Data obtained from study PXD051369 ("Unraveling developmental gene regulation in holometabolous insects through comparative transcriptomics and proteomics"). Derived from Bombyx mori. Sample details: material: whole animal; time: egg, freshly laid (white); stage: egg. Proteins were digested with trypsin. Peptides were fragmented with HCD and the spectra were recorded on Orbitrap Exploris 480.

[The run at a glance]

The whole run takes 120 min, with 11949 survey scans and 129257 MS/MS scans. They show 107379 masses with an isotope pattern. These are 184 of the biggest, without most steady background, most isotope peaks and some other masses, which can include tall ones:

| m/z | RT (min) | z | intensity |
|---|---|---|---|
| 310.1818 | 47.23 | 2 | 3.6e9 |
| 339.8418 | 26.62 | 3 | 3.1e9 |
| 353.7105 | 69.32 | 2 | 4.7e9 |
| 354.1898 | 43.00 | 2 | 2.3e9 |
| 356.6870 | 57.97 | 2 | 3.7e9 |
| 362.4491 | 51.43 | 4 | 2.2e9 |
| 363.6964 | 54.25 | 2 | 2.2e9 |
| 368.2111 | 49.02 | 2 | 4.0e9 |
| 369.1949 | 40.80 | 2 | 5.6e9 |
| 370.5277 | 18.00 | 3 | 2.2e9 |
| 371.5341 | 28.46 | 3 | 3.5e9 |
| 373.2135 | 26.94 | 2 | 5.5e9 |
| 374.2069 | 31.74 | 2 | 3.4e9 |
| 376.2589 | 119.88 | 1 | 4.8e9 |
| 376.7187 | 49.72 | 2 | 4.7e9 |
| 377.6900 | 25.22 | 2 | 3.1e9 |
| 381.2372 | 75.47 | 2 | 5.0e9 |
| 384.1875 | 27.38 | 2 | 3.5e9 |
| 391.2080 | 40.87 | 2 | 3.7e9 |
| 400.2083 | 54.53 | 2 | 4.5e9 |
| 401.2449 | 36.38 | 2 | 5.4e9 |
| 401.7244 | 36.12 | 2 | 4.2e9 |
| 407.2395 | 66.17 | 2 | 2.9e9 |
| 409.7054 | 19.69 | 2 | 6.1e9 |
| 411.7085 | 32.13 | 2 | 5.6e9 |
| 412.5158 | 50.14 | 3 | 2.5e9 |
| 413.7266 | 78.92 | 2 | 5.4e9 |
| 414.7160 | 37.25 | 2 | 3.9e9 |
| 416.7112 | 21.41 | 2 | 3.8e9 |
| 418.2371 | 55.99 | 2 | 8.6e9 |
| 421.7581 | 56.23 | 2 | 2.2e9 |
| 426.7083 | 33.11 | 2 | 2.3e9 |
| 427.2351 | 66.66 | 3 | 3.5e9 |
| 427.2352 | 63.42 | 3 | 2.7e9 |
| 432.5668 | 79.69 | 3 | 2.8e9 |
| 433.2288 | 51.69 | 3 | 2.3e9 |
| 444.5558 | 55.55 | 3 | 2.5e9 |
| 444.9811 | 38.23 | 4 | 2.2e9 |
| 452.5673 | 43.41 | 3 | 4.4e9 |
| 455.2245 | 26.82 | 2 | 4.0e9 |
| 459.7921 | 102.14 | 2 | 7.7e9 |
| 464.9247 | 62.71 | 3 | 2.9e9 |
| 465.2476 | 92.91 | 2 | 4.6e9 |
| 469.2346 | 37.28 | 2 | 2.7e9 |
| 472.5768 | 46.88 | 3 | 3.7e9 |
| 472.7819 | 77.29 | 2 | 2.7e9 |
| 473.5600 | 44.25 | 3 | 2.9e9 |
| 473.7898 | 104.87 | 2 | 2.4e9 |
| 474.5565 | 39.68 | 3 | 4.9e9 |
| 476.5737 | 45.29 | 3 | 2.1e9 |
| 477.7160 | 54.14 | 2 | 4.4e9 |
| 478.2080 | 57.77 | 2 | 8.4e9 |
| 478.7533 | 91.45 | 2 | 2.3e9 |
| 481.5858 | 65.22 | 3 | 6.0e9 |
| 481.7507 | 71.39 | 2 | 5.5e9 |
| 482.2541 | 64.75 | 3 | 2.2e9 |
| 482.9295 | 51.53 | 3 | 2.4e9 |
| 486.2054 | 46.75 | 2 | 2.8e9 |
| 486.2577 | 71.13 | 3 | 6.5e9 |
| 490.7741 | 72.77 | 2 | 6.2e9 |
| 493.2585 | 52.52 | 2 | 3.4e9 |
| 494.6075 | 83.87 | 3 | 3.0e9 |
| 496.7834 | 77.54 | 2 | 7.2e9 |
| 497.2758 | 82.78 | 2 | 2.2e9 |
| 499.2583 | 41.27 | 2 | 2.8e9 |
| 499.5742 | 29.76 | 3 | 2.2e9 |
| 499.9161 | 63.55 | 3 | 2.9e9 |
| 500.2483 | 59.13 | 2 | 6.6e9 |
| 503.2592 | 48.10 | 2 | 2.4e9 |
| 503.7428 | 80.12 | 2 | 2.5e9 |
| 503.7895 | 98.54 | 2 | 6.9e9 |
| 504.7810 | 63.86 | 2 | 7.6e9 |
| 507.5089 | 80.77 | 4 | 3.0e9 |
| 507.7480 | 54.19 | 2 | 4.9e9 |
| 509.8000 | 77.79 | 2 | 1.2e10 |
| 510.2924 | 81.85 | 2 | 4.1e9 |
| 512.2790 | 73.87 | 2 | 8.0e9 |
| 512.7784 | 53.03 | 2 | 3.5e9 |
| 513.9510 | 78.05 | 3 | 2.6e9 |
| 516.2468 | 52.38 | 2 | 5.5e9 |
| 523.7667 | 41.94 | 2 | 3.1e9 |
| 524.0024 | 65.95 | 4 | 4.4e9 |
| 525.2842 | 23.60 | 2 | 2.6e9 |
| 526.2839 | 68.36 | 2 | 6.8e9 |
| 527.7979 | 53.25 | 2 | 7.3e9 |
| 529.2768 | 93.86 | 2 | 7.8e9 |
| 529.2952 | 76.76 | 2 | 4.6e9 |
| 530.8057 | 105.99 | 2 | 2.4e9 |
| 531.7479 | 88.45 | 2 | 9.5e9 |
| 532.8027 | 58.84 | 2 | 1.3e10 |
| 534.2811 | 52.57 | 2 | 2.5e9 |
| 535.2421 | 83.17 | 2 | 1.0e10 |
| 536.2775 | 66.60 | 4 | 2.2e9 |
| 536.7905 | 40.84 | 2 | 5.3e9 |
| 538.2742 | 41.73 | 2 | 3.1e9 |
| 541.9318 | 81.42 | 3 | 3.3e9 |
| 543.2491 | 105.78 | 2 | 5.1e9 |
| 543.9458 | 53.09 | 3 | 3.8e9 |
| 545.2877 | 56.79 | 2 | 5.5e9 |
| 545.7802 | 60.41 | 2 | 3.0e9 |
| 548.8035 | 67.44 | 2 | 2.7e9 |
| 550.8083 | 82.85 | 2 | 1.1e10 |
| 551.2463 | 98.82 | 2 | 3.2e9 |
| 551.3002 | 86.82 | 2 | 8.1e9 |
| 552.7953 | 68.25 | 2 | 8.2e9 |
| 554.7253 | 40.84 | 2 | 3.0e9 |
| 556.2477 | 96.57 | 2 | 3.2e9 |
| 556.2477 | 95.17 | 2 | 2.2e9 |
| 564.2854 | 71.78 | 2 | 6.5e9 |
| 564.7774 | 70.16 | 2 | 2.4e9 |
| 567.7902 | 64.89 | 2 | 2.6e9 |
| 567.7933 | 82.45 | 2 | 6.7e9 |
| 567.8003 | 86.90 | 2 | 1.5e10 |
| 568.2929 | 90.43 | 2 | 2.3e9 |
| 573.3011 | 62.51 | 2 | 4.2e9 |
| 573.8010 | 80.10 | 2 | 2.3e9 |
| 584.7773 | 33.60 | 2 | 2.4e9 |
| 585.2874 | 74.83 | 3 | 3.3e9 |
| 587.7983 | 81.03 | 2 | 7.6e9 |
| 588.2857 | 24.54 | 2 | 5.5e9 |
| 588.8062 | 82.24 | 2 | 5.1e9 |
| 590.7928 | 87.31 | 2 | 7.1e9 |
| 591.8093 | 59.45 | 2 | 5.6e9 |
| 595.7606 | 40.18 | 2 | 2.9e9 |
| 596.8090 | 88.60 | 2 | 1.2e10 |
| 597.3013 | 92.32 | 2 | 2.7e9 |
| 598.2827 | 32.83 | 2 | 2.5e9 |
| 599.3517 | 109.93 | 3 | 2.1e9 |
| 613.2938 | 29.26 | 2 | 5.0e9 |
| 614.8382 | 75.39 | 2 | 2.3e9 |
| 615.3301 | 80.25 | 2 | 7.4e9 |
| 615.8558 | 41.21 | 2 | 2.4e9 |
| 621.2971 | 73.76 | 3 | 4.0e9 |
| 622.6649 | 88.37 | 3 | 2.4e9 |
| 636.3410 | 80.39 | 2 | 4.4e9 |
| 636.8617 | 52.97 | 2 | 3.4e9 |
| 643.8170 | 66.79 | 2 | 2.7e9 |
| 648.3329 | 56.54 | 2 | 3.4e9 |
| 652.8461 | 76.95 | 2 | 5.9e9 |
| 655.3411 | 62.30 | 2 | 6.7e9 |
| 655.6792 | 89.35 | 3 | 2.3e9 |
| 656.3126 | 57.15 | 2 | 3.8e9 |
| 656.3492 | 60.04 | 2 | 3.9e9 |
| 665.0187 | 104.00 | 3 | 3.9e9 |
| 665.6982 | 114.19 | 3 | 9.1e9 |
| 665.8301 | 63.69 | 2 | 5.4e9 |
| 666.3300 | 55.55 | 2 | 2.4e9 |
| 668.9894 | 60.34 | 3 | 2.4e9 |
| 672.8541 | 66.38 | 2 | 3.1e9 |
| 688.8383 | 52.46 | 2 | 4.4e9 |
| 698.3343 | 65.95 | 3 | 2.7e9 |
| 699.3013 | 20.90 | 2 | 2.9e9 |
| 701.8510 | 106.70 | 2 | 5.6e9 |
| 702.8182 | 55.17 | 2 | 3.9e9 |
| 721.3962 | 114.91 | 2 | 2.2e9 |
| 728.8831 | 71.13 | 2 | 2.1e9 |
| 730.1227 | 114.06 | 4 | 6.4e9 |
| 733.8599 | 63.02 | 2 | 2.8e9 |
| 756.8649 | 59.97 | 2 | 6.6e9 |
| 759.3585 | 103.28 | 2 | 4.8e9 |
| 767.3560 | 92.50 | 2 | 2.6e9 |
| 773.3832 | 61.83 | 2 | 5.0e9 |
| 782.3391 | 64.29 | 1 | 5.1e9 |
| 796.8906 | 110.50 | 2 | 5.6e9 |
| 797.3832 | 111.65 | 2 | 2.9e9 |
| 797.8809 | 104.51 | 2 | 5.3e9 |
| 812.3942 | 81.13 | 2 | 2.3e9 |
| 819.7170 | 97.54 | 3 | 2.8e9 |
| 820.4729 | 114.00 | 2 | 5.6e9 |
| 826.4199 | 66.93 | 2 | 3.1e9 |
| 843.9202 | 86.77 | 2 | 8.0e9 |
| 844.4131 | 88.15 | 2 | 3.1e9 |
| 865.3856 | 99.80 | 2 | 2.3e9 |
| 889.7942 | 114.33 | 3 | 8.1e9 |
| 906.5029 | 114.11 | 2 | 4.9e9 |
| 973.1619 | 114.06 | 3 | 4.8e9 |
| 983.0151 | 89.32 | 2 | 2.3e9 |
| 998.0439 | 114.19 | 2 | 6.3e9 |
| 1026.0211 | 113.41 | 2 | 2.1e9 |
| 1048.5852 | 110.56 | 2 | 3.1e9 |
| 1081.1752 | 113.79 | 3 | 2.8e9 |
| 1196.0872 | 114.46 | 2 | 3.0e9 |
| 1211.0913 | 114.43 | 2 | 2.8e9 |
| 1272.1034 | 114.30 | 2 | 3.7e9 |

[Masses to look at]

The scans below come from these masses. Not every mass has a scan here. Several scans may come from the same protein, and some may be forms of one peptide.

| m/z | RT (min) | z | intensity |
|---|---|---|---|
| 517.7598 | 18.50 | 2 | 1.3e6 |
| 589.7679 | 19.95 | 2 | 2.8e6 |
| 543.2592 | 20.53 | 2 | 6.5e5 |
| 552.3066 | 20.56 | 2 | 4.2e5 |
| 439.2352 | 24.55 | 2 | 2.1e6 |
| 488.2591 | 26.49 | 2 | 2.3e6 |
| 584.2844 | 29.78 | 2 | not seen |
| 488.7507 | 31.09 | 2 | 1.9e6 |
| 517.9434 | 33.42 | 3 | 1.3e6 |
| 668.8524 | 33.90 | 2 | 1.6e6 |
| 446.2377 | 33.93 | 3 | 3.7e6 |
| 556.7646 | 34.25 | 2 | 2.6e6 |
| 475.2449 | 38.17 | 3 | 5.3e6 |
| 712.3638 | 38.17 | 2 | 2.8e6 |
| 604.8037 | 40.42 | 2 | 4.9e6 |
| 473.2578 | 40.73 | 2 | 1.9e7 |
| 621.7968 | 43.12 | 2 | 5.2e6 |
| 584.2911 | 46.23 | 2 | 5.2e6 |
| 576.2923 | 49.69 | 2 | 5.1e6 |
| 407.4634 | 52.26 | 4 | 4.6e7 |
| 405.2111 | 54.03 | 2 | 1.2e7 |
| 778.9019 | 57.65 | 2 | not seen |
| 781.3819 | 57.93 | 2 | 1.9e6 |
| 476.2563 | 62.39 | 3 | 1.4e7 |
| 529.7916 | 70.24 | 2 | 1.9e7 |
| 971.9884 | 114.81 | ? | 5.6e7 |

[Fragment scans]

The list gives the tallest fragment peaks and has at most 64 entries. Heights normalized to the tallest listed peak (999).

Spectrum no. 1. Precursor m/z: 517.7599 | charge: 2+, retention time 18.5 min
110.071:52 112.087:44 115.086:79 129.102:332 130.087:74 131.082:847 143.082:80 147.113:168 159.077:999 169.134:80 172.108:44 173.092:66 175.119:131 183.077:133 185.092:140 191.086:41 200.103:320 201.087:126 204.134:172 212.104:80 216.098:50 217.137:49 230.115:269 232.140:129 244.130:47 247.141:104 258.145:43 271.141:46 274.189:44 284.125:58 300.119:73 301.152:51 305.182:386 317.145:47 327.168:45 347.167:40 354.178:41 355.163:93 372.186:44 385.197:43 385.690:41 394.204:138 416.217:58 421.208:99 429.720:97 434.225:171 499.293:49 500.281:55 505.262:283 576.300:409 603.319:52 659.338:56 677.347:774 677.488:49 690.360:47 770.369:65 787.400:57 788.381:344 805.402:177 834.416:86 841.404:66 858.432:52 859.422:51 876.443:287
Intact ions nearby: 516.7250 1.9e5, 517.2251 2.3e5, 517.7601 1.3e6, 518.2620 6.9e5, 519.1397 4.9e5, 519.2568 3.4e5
Rank 1: SAAQTAAETGK
Conf.: almost certain
From: Perilipin-4-like (A0A8R2DLM7)
Annotation: 159.077 b2+ | 131.082 a2+ | 677.347 y7+ | 576.300 y6+ | 305.182 y3+ | 788.381 y8-NH3+ | 129.102 y1-H2O+ | 200.103 internal AQ | 876.443 y9+ | 505.262 y5+ | 230.115 b3+ | 805.402 y8+ | 204.134 y2+ | 434.225 y4+ | 147.113 y1+ | 394.204 y8-H2O++ | 183.077 internal AE-H2O | 201.087 internal AE | 429.720 y9-H2O++ | 143.082 internal AA | 212.104 b3-H2O+ | 115.086 internal AA-CO | 130.087 y1-NH3+ | 173.092 internal TA | 416.217 y4-H2O+ | 787.400 y8-H2O+ | 659.338 y7-H2O+ | 858.432 y9-H2O+ | 301.152 internal AQT | 859.422 y9-NH3+ | 244.130 y5-H2O++ | 271.141 internal AAQ | 372.186 internal AAQT | 172.108 internal AQ-CO

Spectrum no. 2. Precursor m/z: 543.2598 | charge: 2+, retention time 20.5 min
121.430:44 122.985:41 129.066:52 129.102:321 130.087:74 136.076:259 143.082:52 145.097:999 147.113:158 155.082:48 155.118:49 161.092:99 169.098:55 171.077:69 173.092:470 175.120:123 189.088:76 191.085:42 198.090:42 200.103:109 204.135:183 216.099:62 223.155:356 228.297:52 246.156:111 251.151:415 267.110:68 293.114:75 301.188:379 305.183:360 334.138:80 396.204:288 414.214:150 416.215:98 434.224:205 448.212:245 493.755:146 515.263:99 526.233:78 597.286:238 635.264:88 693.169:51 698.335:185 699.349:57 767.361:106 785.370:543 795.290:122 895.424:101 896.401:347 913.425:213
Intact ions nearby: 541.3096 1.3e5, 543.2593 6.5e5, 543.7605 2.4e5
Rank 1: TAQSTYETGK
Conf.: almost certain
From: Perilipin-4-like (A0A8R2DLM7)
Annotation: 145.097 a2+ | 785.370 y7+ | 173.092 b2+ | 305.183 y3+ | 896.401 y8-NH3+ | 129.102 y1-H2O+ | 136.076 imm Y | 448.212 y8-H2O++ | 597.286 y5+ | 913.425 y8+ | 434.224 y4+ | 698.335 y6+ | 204.135 y2+ | 147.113 y1+ | 200.103 internal AQ | 767.361 y7-H2O+ | 895.424 y8-H2O+ | 161.092 internal ST-CO | 416.215 y4-H2O+ | 635.264 b6-NH3+ | 189.088 internal ST | 293.114 internal YE | 130.087 y1-NH3+ | 171.077 internal ST-H2O | 216.099 internal QS | 155.082 b2-H2O+

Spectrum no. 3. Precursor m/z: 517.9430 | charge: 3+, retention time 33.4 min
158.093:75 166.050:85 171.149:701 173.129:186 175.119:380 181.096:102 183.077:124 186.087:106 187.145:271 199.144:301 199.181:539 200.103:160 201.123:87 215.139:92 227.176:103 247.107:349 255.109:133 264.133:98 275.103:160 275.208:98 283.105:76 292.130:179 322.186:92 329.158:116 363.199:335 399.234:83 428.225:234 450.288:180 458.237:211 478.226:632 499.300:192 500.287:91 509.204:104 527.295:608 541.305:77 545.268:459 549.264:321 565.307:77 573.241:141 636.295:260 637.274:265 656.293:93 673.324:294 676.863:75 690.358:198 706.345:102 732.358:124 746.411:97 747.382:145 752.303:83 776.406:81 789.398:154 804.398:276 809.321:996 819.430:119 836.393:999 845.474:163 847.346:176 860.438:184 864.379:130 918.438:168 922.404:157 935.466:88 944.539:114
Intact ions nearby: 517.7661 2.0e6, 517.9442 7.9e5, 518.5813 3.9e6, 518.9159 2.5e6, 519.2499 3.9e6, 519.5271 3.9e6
Rank 1: AQEAAHVVEDQVKK
Conf.: highly likely
From: Perilipin-4-like (A0A8R2DLM7)
Annotation: 918.438 b9-NH3+ | 845.474 y7+ | 200.103 b2+ | 183.077 b2-NH3+ | 944.539 y8+ | 275.208 y2+ | 746.411 y6+ | 935.466 b9+ | 776.406 precursor++ | 541.305 y9++ | 676.863 y12++

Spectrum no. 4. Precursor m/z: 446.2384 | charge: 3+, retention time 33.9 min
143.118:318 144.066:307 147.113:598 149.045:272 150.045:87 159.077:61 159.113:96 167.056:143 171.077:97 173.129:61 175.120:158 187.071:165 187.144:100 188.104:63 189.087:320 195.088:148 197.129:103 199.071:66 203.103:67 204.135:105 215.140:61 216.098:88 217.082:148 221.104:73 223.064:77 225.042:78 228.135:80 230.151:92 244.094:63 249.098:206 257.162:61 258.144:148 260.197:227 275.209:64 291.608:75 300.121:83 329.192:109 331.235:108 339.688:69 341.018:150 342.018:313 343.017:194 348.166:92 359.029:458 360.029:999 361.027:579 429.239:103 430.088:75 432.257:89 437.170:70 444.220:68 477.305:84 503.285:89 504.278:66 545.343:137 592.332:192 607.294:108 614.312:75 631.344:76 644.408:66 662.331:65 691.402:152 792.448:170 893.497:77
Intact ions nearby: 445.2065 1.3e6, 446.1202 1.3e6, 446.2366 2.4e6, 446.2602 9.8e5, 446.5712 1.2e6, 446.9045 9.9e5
Rank 1: DTINTTVDTTKK
Conf.: almost certain
From: Perilipin-4-like (A0A8R2DLM7)
Annotation: 147.113 y1+ | 189.087 a2+ | 592.332 y5+ | 792.448 y7+ | 691.402 y6+ | 217.082 b2+ | 230.151 y4-H2O++ | 477.305 y4+ | 893.497 y8+ | 199.071 b2-H2O+ | 504.278 y9++ | 275.209 y2+

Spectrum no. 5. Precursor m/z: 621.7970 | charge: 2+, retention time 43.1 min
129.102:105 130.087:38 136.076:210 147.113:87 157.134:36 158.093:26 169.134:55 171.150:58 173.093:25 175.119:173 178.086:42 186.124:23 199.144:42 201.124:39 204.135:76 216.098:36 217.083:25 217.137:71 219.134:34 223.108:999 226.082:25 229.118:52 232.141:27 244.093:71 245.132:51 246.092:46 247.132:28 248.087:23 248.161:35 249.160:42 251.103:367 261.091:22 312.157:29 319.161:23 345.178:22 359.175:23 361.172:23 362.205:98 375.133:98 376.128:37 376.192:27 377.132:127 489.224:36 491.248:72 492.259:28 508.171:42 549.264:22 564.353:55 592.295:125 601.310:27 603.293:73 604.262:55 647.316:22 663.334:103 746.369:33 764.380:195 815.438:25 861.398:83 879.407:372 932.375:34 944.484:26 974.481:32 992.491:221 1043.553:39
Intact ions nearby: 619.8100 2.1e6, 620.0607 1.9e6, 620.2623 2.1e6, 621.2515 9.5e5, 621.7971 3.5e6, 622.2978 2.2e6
Rank 1: SYIDTATENTK
Conf.: almost certain
From: Perilipin-4-like (A0A8R2DLM7)
Annotation: 223.108 a2+ | 879.407 y8+ | 251.103 b2+ | 992.491 y9+ | 136.076 imm Y | 764.380 y7+ | 592.295 y5+ | 129.102 y1-H2O+ | 663.334 y6+ | 362.205 y3+ | 147.113 y1+ | 861.398 y8-H2O+ | 491.248 y4+ | 244.093 internal EN | 229.118 internal ID | 201.124 internal ID-CO | 130.087 y1-NH3+ | 216.098 internal NT | 248.161 y2+ | 746.369 y7-H2O+ | 974.481 y9-H2O+ | 173.093 internal TA | 217.083 internal DT | 226.082 internal EN-H2O | 345.178 y3-NH3+

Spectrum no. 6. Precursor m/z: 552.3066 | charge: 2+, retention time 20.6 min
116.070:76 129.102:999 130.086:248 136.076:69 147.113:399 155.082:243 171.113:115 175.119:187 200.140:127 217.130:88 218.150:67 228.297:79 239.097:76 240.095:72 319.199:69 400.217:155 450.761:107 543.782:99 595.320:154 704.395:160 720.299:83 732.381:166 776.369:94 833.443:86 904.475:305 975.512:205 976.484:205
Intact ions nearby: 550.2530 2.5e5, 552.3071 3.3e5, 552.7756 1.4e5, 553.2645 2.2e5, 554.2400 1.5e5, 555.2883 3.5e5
Rank 1: KAAESAINTAK
Conf.: almost certain
From: Perilipin-4-like (A0A8R2DLM7)
Annotation: 129.102 y1-H2O+ | 147.113 y1+ | 904.475 y9+ | 130.086 y1-NH3+ | 975.512 y10+ | 704.395 y7+ | 400.217 b4+ | 200.140 b2+ | 833.443 y8+ | 319.199 y3+ | 218.150 y2+

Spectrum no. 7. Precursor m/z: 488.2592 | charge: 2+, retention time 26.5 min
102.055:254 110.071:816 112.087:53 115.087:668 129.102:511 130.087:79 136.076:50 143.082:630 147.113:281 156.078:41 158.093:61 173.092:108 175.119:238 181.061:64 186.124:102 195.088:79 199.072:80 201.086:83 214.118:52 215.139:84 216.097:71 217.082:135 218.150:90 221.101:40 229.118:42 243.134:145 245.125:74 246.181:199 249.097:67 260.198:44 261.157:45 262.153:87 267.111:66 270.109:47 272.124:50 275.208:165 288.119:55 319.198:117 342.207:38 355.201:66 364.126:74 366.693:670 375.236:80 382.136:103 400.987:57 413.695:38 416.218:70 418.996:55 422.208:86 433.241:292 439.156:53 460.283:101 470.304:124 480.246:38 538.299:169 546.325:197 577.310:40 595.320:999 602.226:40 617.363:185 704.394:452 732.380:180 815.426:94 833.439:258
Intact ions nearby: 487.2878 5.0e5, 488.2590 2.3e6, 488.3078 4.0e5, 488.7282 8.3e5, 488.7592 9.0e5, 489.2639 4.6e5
Relative to scan 6, the neutral mass is about 128.09 Da lighter. The peaks in common include that scan's y1+, y2+, y3+, y7+ and y8+. Shifted by that mass: that scan's b4+ to 272.124 (b3+ here).
Rank 1: AAESAINTAK
Conf.: almost certain
From: Perilipin-4-like (A0A8R2DLM7)
Annotation: 115.087 a2+ | 143.082 b2+ | 129.102 y1-H2O+ | 704.394 y7+ | 433.241 y4+ | 147.113 y1+ | 833.439 y8+ | 102.055 imm E | 546.325 y5+ | 617.363 y6+ | 319.198 y3+ | 815.426 y8-H2O+ | 218.150 y2+ | 130.087 y1-NH3+ | 416.218 y4-NH3+ | 288.119 internal AES | 272.124 b3+ | 270.109 internal AES-H2O
Likely co-fragmented peptide: DEHGYISR/2 at m/z 488.73, with 175.119 y1+ | 262.153 y2+ | 375.236 y3+ | 382.136 b3+ | 439.156 b4+ | 538.299 y4+ | 595.320 y5+ | 732.380 y6+

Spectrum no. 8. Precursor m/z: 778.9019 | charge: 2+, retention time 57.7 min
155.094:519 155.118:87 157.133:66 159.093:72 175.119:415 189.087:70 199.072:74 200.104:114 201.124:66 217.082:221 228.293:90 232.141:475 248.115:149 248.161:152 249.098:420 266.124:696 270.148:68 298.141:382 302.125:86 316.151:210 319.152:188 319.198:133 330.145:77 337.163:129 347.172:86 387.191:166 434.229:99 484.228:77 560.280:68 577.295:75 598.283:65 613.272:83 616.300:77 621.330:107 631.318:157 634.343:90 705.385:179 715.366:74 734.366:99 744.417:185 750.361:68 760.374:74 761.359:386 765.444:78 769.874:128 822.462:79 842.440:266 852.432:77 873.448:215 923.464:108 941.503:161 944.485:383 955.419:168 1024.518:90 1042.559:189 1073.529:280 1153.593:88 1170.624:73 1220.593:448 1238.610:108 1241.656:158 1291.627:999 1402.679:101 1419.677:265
Rank 1: DTVAQTVHATVDATK
Conf.: almost certain
From: Perilipin-4-like (A0A8R2DLM7)
Annotation: 1291.627 b13-H2O+ | 1220.593 b12-H2O+ | 298.141 b3-H2O+ | 842.440 y8+ | 217.082 b2+ | 316.151 b3+ | 1042.559 y10+ | 705.385 y7+ | 387.191 b4+ | 941.503 y9+ | 1241.656 y12+ | 248.161 y2+ | 319.198 y3+ | 200.104 internal AQ | 1238.610 b12+ | 923.464 b9+ | 621.330 y12++ | 434.229 y4+ | 634.343 y6+ | 1024.518 b10+ | 1153.593 y11-NH3+ | 852.432 b8+ | 616.300 b6+ | 577.295 y11-NH3++ | 199.072 b2-H2O+ | 715.366 b7+ | 1170.624 y11+ | 189.087 a2+ | 201.124 internal TV | 598.283 b6-H2O+

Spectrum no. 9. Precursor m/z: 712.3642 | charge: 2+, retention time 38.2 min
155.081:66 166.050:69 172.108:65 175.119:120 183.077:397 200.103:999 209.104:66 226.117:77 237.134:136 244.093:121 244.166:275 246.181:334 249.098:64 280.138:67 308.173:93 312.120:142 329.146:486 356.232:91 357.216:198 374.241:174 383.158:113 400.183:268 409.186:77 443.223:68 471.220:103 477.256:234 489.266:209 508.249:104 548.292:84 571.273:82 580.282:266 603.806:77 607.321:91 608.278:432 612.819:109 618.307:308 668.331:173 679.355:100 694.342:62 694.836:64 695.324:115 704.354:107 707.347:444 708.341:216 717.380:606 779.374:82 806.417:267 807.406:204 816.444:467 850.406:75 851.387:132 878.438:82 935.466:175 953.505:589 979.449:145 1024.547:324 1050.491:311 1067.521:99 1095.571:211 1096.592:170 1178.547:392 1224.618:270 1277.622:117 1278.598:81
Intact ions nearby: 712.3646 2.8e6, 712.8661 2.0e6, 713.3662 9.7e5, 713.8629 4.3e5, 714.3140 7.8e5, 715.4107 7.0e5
Against scan 3, the neutral mass is about 128.09 Da lighter. The peaks in common include scan 3's b2+ and b9+. Shifted by that mass, divided by the ion's charge: scan 3's y6+ to 618.307 (y5+ here), y7+ to 717.380 (y6+ here), y8+ to 816.444 (y7+ here), y9++ to 477.256 (y8++ here), y12++ to 612.819 (y11++ here).
Rank 1: AQEAAHVVEDQVK
Conf.: almost certain
From: Perilipin-4-like (A0A8R2DLM7)
Annotation: 200.103 b2+ | 717.380 y6+ | 953.505 y8+ | 329.146 b3+ | 816.444 y7+ | 707.347 b7+ | 608.278 b6+ | 183.077 b2-NH3+ | 1178.547 b11+ | 246.181 y2+ | 1024.547 y9+ | 1050.491 b10+ | 618.307 y5+ | 1224.618 y11+ | 400.183 b4+ | 806.417 b8+ | 580.282 a6+ | 477.256 y8++ | 1095.571 y10+ | 489.266 y4+ | 357.216 y3-NH3+ | 935.466 b9+ | 374.241 y3+ | 668.331 y12-NH3++ | 312.120 b3-NH3+ | 237.134 internal HV | 244.093 internal DQ | 1277.622 b12+ | 383.158 b4-NH3+ | 612.819 y11++ | 471.220 b5+ | 679.355 a7+ | 308.173 internal AHV | 356.232 y3-H2O+ | 548.292 y10++ | 603.806 y11-H2O++ | 409.186 internal EAAH | 443.223 a5+ | 280.138 internal AAH | 209.104 internal AH | 172.108 a2+

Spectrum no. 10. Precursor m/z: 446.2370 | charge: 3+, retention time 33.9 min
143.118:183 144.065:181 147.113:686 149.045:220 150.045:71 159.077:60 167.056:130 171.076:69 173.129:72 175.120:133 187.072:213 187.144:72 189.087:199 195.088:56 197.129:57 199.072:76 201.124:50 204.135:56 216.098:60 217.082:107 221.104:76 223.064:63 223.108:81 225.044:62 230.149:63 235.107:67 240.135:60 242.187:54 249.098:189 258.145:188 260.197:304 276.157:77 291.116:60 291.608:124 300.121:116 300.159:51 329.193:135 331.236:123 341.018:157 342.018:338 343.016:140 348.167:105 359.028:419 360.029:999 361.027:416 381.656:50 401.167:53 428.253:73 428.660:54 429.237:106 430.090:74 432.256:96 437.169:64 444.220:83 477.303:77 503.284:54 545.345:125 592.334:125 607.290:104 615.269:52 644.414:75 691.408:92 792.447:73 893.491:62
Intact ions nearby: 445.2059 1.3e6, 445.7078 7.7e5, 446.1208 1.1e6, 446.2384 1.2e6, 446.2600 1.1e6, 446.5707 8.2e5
The same precursor as scan 4 and at about the same time. Recurring here: that scan's b2+, y1+, y4+, y5+, y7+ and y8+.
Rank 1: DTINTTVDTTKK
Conf.: almost certain
From: Perilipin-4-like (A0A8R2DLM7)
Annotation: 147.113 y1+ | 189.087 a2+ | 592.334 y5+ | 217.082 b2+ | 477.303 y4+ | 199.072 b2-H2O+ | 792.447 y7+ | 230.149 y4-H2O++ | 893.491 y8+

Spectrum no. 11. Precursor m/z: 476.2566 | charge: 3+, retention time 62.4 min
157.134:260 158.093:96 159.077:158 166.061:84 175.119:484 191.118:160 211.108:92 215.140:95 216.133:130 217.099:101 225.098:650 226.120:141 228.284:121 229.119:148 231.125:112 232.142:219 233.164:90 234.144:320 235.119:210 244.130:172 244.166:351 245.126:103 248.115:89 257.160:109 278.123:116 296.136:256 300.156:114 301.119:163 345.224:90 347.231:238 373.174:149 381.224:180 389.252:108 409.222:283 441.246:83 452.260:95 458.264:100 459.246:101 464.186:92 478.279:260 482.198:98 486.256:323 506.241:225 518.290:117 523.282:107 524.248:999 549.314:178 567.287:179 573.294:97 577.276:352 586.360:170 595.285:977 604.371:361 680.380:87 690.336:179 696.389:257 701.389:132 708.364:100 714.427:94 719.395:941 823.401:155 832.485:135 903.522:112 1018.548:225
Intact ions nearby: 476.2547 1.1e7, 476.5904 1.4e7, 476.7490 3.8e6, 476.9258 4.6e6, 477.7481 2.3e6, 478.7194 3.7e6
Rank 1: HSAIDAIDKELSK
Conf.: almost certain
From: Perilipin-4-like (A0A8R2DLM7)
Annotation: 524.248 b5+ | 595.285 b6+ | 719.395 y6+ | 225.098 b2+ | 604.371 y5+ | 577.276 b6-H2O+ | 486.256 internal IDKE | 234.144 y2+ | 409.222 b4+ | 296.136 b3+ | 347.231 y3+ | 506.241 b5-H2O+ | 1018.548 y9+ | 381.224 a4+ | 567.287 a6+ | 244.130 internal DK | 586.360 y5-H2O+ | 159.077 internal SA | 823.401 b8+ | 373.174 internal DKE | 229.119 internal ID | 832.485 y7+ | 701.389 y6-H2O+ | 216.133 y2-H2O+ | 278.123 b3-H2O+ | 300.156 internal AID | 903.522 y8+ | 459.246 y4-NH3+ | 458.264 y4-H2O+ | 708.364 b7+ | 452.260 y8++ | 680.380 a7+

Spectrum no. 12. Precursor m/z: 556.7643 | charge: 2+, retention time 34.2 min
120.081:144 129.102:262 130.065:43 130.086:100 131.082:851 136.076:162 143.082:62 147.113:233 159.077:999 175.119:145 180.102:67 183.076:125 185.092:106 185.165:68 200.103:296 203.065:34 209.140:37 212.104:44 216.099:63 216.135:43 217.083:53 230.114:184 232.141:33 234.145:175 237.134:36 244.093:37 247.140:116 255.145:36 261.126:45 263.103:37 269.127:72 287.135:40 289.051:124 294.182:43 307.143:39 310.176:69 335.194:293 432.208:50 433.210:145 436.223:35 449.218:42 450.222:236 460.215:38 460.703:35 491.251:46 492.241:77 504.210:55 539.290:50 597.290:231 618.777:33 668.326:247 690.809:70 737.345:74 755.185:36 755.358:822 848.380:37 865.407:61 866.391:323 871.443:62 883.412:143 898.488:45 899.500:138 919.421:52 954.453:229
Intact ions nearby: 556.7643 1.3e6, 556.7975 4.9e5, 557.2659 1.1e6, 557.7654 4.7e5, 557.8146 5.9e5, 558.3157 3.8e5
Rank 1: SAAQSAFDTSK
Conf.: almost certain
From: Perilipin-4-like (A0A8R2DLM7)
Annotation: 159.077 b2+ | 131.082 a2+ | 755.358 y7+ | 866.391 y8-NH3+ | 200.103 internal AQ | 335.194 y3+ | 129.102 y1-H2O+ | 668.326 y6+ | 450.222 y4+ | 147.113 y1+ | 597.290 y5+ | 954.453 y9+ | 230.114 b3+ | 234.145 y2+ | 433.210 y8-H2O++ | 120.081 imm F | 883.412 y8+ | 130.086 y1-NH3+ | 737.345 y7-H2O+ | 269.127 internal AQS-H2O | 216.099 internal QS | 143.082 internal AA | 865.407 y8-H2O+ | 217.083 internal DT | 432.208 y4-H2O+ | 212.104 b3-H2O+ | 216.135 y2-H2O+ | 287.135 internal AQS | 263.103 internal FD

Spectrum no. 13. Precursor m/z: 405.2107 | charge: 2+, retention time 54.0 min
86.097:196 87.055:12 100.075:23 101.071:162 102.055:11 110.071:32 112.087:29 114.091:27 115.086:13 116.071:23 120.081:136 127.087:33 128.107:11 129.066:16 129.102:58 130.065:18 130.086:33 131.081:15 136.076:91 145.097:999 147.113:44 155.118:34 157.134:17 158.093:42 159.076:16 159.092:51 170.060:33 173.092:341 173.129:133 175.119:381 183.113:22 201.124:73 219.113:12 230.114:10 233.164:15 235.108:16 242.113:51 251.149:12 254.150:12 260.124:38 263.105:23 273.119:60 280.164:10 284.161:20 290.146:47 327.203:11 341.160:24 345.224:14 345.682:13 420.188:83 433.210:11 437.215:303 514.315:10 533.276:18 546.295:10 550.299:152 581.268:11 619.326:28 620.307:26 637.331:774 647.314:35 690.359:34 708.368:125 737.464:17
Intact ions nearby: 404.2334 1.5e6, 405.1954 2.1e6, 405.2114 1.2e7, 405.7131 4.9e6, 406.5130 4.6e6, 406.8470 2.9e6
Rank 1: TASLFDR
Conf.: almost certain
From: Perilipin-4-like (A0A8R2DLM7)
Annotation: 145.097 a2+ | 637.331 y5+ | 175.119 y1+ | 173.092 b2+ | 437.215 y3+ | 86.097 imm L/I | 550.299 y4+ | 120.081 imm F | 173.129 internal SL-CO | 708.368 y6+ | 420.188 y3-NH3+ | 201.124 internal SL | 273.119 y2-NH3+ | 242.113 b3-H2O+ | 290.146 y2+ | 158.093 y1-NH3+ | 260.124 b3+ | 690.359 y6-H2O+ | 112.087 imm R-NH3 | 619.326 y5-H2O+ | 620.307 y5-NH3+ | 263.105 internal FD | 183.113 internal SL-H2O | 533.276 y4-NH3+ | 235.108 internal FD-CO | 159.076 internal AS | 131.081 internal AS-CO | 345.682 y6-H2O++

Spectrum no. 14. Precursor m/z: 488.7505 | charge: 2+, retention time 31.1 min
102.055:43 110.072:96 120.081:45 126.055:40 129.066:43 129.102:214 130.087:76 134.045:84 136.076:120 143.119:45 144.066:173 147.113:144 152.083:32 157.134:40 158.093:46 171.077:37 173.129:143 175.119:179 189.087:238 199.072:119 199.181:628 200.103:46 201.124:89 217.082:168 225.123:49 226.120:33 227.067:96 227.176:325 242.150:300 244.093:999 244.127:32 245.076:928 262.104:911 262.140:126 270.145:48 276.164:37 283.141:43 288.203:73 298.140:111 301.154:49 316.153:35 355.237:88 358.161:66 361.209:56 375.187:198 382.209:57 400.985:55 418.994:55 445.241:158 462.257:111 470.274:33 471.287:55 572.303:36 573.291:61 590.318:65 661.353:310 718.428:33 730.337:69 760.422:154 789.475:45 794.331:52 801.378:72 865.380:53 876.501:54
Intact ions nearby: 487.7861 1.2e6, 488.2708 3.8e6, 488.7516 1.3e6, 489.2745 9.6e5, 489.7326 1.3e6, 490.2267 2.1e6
Rank 1: DTVAQTVDK
Conf.: almost certain
From: Perilipin-4-like (A0A8R2DLM7)
Annotation: 661.353 y6+ | 189.087 a2+ | 129.102 y1-H2O+ | 217.082 b2+ | 760.422 y7+ | 147.113 y1+ | 262.140 y2+ | 199.072 b2-H2O+ | 462.257 y4+ | 298.140 b3-H2O+ | 130.087 y1-NH3+ | 590.318 y5+ | 573.291 y5-NH3+ | 361.209 y3+ | 301.154 internal AQT | 283.141 internal AQT-H2O | 572.303 y5-H2O+ | 316.153 b3+ | 244.127 y2-H2O+

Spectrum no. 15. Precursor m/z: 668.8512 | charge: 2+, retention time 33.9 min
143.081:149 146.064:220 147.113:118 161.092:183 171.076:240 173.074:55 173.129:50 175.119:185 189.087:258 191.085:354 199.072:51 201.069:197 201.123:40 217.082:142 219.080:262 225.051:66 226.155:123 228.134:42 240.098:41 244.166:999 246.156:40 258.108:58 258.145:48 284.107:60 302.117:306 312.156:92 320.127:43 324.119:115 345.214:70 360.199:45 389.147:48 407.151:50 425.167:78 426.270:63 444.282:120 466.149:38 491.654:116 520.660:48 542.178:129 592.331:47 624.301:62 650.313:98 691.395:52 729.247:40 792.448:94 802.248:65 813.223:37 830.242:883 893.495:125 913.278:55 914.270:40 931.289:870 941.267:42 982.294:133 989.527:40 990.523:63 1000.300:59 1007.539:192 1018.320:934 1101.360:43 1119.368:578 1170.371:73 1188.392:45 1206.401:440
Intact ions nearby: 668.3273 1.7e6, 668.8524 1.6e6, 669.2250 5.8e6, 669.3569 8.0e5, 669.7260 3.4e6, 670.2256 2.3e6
The same neutral mass as scan 10, at another charge and at about the same time. Shared peaks include scan 10's b2+, y1+, y5+, y7+ and y8+.
Rank 1: DTINTTVDTTKK
Conf.: highly likely
From: Perilipin-4-like (A0A8R2DLM7)
Annotation: 189.087 a2+ | 1007.539 y9+ | 217.082 b2+ | 893.495 y8+ | 147.113 y1+ | 792.448 y7+ | 312.156 b3-H2O+ | 691.395 y6+ | 199.072 b2-H2O+ | 592.331 y5+ | 989.527 y9-H2O+

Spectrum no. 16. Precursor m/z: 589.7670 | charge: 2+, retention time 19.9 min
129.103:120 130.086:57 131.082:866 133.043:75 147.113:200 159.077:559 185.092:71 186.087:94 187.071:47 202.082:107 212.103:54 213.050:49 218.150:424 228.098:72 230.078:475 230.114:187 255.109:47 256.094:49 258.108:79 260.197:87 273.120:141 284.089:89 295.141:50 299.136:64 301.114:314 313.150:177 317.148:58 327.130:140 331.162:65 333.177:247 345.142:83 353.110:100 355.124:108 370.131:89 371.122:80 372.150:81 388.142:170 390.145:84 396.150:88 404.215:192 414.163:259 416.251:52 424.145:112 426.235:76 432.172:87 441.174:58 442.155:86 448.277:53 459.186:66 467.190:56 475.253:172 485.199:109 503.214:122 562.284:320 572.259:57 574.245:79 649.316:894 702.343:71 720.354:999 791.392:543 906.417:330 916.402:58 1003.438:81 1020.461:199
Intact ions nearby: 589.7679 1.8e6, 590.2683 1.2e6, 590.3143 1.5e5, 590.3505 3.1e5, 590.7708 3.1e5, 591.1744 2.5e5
Rank 1: SANDAASSAADAK
Conf.: almost certain
From: Perilipin-4-like (A0A8R2DLM7)
Annotation: 720.354 y8+ | 649.316 y7+ | 131.082 a2+ | 159.077 b2+ | 791.392 y9+ | 230.078 internal ND | 218.150 y2+ | 906.417 y10+ | 562.284 y6+ | 301.114 internal AND | 333.177 y3+ | 147.113 y1+ | 1020.461 y11+ | 404.215 y4+ | 230.114 internal AAS | 475.253 y5+ | 273.120 b3+ | 129.103 y1-H2O+ | 202.082 internal ND-CO | 186.087 internal AN | 442.155 b5-NH3+ | 345.142 internal DAAS | 372.150 internal ANDA | 1003.438 y11-NH3+ | 371.122 b4-NH3+ | 258.108 internal DAA | 702.343 y8-H2O+ | 459.186 b5+ | 441.174 b5-H2O+ | 317.148 internal AASS | 130.086 y1-NH3+ | 212.103 internal AAS-H2O | 256.094 b3-NH3+ | 255.109 b3-H2O+ | 187.071 internal DA

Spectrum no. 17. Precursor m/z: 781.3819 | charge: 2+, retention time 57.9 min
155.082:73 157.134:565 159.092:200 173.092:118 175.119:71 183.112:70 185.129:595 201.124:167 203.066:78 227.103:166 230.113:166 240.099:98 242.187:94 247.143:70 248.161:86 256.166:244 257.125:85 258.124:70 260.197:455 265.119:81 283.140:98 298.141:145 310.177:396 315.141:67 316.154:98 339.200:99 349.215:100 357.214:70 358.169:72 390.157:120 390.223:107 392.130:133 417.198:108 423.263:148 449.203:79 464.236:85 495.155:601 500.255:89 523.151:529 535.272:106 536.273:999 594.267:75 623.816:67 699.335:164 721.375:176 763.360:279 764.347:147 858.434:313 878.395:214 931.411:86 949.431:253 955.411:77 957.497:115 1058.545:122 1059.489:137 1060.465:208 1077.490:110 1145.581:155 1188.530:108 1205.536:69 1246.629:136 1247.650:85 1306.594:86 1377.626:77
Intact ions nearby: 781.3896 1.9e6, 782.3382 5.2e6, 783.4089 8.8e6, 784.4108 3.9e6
Rank 1: DSLTSTVHSAVDTTK
Conf.: highly likely
From: Perilipin-4-like (A0A8R2DLM7)
Annotation: 858.434 y8+ | 721.375 y7+ | 699.335 b14-H2O++ | 1145.581 y11+ | 298.141 b3-H2O+ | 1246.629 y12+ | 1058.545 y10+ | 957.497 y9+ | 417.198 b4+ | 349.215 y3+ | 316.154 b3+ | 248.161 y2+ | 464.236 y4+ | 203.066 b2+ | 623.816 y12++

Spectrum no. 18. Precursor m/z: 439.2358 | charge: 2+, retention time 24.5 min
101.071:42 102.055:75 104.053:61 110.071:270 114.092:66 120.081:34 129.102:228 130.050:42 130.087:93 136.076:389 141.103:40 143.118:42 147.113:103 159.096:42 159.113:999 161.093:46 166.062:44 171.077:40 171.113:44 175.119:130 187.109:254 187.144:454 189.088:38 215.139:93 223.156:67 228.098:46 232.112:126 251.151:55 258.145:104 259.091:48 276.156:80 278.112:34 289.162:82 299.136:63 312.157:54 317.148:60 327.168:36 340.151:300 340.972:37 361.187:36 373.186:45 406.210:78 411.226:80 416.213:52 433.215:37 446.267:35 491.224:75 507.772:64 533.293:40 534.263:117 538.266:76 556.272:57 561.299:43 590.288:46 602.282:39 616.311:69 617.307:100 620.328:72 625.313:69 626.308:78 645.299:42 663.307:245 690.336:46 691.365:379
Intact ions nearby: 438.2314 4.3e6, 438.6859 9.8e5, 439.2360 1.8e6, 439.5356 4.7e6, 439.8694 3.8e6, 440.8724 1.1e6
Rank 1: SVASSAVEK
Conf.: almost certain
From: Perilipin-4-like (A0A8R2DLM7)
Annotation: 159.113 a2+ | 691.365 y7+ | 187.109 b2+ | 129.102 y1-H2O+ | 258.145 b3+ | 147.113 y1+ | 130.087 y1-NH3+ | 276.156 y2+ | 102.055 imm E | 620.328 y6+ | 317.148 internal ASSA | 533.293 y5+ | 327.168 b4-H2O+ | 446.267 y4+

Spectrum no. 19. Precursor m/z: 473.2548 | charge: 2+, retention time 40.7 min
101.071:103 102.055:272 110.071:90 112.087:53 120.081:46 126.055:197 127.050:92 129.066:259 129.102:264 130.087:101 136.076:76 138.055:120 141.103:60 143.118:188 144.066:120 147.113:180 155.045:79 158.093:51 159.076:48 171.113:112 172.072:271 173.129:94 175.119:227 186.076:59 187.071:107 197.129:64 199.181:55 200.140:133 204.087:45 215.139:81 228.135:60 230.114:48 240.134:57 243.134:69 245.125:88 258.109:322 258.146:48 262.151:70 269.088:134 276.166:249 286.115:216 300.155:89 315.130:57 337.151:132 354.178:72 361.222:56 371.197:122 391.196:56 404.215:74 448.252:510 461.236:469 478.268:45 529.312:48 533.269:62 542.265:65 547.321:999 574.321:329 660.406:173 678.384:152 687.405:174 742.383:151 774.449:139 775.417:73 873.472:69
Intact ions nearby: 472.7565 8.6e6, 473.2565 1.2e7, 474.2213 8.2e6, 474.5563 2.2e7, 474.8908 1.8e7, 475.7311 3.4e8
Rank 1: AGELIGGAEK via the M+1 peak
Conf.: highly likely
From: Perilipin-4-like (A0A8R2DLM7)
Annotation: 461.236 y5+ | 574.321 y6+ | 258.109 b3+ | 102.055 imm E | 129.102 y1-H2O+ | 129.066 b2+ | 147.113 y1+ | 687.405 y7+ | 371.197 b4+ | 101.071 a2+ | 130.087 y1-NH3+ | 300.155 internal GEL | 404.215 y4+ | 873.472 y9+ | 228.135 internal IGG | 315.130 internal GGAE | 258.146 y2-H2O+ | 230.114 a3+

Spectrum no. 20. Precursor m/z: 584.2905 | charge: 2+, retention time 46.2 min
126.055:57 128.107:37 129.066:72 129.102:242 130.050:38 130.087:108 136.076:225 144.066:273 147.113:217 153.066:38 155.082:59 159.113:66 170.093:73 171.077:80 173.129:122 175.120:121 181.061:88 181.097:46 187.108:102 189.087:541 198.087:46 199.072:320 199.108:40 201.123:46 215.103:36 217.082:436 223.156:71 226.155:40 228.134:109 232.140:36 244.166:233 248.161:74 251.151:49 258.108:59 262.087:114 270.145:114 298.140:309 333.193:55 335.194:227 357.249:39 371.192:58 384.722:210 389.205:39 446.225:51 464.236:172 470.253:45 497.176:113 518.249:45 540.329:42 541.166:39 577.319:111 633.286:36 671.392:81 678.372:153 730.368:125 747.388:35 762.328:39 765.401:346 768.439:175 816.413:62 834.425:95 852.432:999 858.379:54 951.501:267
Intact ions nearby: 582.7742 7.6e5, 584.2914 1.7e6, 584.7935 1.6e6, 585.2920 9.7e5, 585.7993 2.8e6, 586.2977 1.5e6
Rank 1: DTVSSTLESTK
Conf.: almost certain
From: Perilipin-4-like (A0A8R2DLM7)
Annotation: 852.432 y8+ | 189.087 a2+ | 217.082 b2+ | 765.401 y7+ | 199.072 b2-H2O+ | 298.140 b3-H2O+ | 951.501 y9+ | 129.102 y1-H2O+ | 335.194 y3+ | 147.113 y1+ | 464.236 y4+ | 678.372 y6+ | 173.129 internal TV-CO | 577.319 y5+ | 130.087 y1-NH3+ | 187.108 internal VS | 834.425 y8-H2O+ | 248.161 y2+ | 159.113 internal VS-CO | 446.225 y4-H2O+ | 201.123 internal TV | 389.205 internal SSTL | 747.388 y7-H2O+

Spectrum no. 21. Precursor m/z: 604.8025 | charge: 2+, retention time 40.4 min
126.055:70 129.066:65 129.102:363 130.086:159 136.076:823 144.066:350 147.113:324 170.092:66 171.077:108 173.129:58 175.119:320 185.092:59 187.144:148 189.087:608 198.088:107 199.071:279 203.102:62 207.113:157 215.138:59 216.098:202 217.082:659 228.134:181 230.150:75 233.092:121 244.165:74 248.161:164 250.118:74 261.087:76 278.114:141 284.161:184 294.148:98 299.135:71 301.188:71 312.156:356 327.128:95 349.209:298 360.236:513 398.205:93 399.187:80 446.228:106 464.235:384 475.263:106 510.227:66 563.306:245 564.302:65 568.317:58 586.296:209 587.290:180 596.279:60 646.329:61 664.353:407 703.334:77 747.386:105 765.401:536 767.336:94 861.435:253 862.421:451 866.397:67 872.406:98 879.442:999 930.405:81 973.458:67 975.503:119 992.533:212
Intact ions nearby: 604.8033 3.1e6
Compared with scan 15, this peptide measures about 128.10 Da lighter. Recurring here: that scan's b2+ and y1+. Shifted by that mass: scan 15's y5+ to 464.235 (y4+ here), y6+ to 563.306 (y5+ here), y7+ to 664.353 (y6+ here), y8+ to 765.401 (y7+ here), y9+ to 879.442 (y8+ here).
Rank 1: DTINTTVDTTK
Conf.: almost certain
From: Perilipin-4-like (A0A8R2DLM7)
Annotation: 879.442 y8+ | 217.082 b2+ | 189.087 a2+ | 765.401 y7+ | 862.421 y8-NH3+ | 664.353 y6+ | 464.235 y4+ | 129.102 y1-H2O+ | 312.156 b3-H2O+ | 147.113 y1+ | 349.209 y3+ | 199.071 b2-H2O+ | 861.435 y8-H2O+ | 563.306 y5+ | 992.533 y9+ | 216.098 internal NT | 228.134 internal IN | 248.161 y2+ | 130.086 y1-NH3+ | 187.144 internal TI-CO | 975.503 y9-NH3+ | 198.088 internal NT-H2O | 446.228 y4-H2O+ | 747.386 y7-H2O+ | 230.150 y2-H2O+ | 203.102 internal TT | 215.138 internal TI | 185.092 internal TT-H2O

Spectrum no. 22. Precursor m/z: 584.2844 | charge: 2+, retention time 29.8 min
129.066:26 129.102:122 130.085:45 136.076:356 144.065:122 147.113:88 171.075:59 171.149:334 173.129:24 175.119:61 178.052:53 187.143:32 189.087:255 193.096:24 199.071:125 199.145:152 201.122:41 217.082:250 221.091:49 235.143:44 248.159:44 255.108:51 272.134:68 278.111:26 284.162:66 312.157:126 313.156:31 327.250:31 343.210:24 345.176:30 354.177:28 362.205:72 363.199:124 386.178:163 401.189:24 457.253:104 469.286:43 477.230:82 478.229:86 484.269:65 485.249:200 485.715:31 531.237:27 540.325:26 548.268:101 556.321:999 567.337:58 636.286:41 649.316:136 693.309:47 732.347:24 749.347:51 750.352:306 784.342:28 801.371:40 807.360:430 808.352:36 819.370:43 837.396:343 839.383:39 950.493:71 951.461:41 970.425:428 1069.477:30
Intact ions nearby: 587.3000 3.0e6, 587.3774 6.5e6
Rank 1: DTLSTTADNTK via the M+1 peak
Conf.: almost certain
From: Perilipin-4-like (A0A8R2DLM7)
Annotation: 837.396 y8+ | 189.087 a2+ | 217.082 b2+ | 649.316 y6+ | 312.157 b3-H2O+ | 199.071 b2-H2O+ | 129.102 y1-H2O+ | 548.268 y5+ | 147.113 y1+ | 477.230 y4+ | 362.205 y3+ | 130.085 y1-NH3+ | 248.159 y2+ | 345.176 y3-NH3+ | 531.237 y5-NH3+ | 732.347 y7-H2O+

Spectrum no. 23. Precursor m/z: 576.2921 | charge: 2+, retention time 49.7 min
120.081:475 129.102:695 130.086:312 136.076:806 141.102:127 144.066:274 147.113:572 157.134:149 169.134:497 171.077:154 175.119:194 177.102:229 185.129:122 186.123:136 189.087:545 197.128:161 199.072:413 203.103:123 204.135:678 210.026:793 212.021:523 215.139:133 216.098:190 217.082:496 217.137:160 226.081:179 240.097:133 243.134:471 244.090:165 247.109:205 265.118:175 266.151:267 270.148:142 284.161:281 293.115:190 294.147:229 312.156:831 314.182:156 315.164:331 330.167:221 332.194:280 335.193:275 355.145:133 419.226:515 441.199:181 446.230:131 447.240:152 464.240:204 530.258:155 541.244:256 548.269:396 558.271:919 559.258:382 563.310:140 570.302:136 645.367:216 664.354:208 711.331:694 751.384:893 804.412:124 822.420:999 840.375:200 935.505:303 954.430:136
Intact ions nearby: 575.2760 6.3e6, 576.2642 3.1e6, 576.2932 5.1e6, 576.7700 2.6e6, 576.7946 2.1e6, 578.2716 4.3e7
Rank 1: DTLASTVESTK
Conf.: almost certain
From: Perilipin-4-like (A0A8R2DLM7)
Annotation: 822.420 y8+ | 751.384 y7+ | 312.156 b3-H2O+ | 129.102 y1-H2O+ | 147.113 y1+ | 189.087 a2+ | 217.082 b2+ | 199.072 b2-H2O+ | 130.086 y1-NH3+ | 935.505 y9+ | 335.193 y3+ | 330.167 b3+ | 664.354 y6+ | 464.240 y4+ | 563.310 y5+ | 446.230 y4-H2O+ | 804.412 y8-H2O+

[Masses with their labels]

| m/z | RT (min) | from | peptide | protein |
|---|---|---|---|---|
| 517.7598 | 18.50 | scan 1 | SAAQTAAETGK | Perilipin-4-like (A0A8R2DLM7) |
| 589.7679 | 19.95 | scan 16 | SANDAASSAADAK | Perilipin-4-like (A0A8R2DLM7) |
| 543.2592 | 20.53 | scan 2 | TAQSTYETGK | Perilipin-4-like (A0A8R2DLM7) |
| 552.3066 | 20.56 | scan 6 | KAAESAINTAK | Perilipin-4-like (A0A8R2DLM7) |
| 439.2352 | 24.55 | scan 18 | SVASSAVEK | Perilipin-4-like (A0A8R2DLM7) |
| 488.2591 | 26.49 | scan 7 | AAESAINTAK | Perilipin-4-like (A0A8R2DLM7) |
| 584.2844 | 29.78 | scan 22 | DTLSTTADNTK via the M+1 peak | Perilipin-4-like (A0A8R2DLM7) |
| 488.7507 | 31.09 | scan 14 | DTVAQTVDK | Perilipin-4-like (A0A8R2DLM7) |
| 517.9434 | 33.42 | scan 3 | AQEAAHVVEDQVKK | Perilipin-4-like (A0A8R2DLM7) |
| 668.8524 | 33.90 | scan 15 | DTINTTVDTTKK | Perilipin-4-like (A0A8R2DLM7) |
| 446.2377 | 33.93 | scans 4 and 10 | DTINTTVDTTKK | Perilipin-4-like (A0A8R2DLM7) |
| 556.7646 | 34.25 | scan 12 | SAAQSAFDTSK | Perilipin-4-like (A0A8R2DLM7) |
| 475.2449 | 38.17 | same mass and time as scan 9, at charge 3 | AQEAAHVVEDQVK | Perilipin-4-like (A0A8R2DLM7) |
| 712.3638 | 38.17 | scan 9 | AQEAAHVVEDQVK | Perilipin-4-like (A0A8R2DLM7) |
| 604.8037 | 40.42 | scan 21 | DTINTTVDTTK | Perilipin-4-like (A0A8R2DLM7) |
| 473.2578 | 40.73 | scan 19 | AGELIGGAEK via the M+1 peak | Perilipin-4-like (A0A8R2DLM7) |
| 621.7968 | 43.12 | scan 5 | SYIDTATENTK | Perilipin-4-like (A0A8R2DLM7) |
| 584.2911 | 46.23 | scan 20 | DTVSSTLESTK | Perilipin-4-like (A0A8R2DLM7) |
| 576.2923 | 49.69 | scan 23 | DTLASTVESTK | Perilipin-4-like (A0A8R2DLM7) |
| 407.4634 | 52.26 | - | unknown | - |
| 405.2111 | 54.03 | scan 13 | TASLFDR | Perilipin-4-like (A0A8R2DLM7) |
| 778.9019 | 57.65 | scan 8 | DTVAQTVHATVDATK | Perilipin-4-like (A0A8R2DLM7) |
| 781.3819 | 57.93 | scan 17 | DSLTSTVHSAVDTTK | Perilipin-4-like (A0A8R2DLM7) |
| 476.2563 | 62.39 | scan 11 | HSAIDAIDKELSK | Perilipin-4-like (A0A8R2DLM7) |
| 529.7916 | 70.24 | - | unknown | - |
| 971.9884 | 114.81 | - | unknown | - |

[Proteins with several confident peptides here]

- Scans 1, 2, 3, 4, 5, 6, 7, 8, 9, 10, 11, 12, 13, 14, 15, 16, 17, 18, 19, 20, 21, 22 and 23: 21 peptides of Perilipin-4-like (A0A8R2DLM7). These scans cover residues 20-26, 39-88, 116-181, 234-243, 375-389, 408-422, 522-530, 573-581, 664-674 and 721-732 of its 861 residues.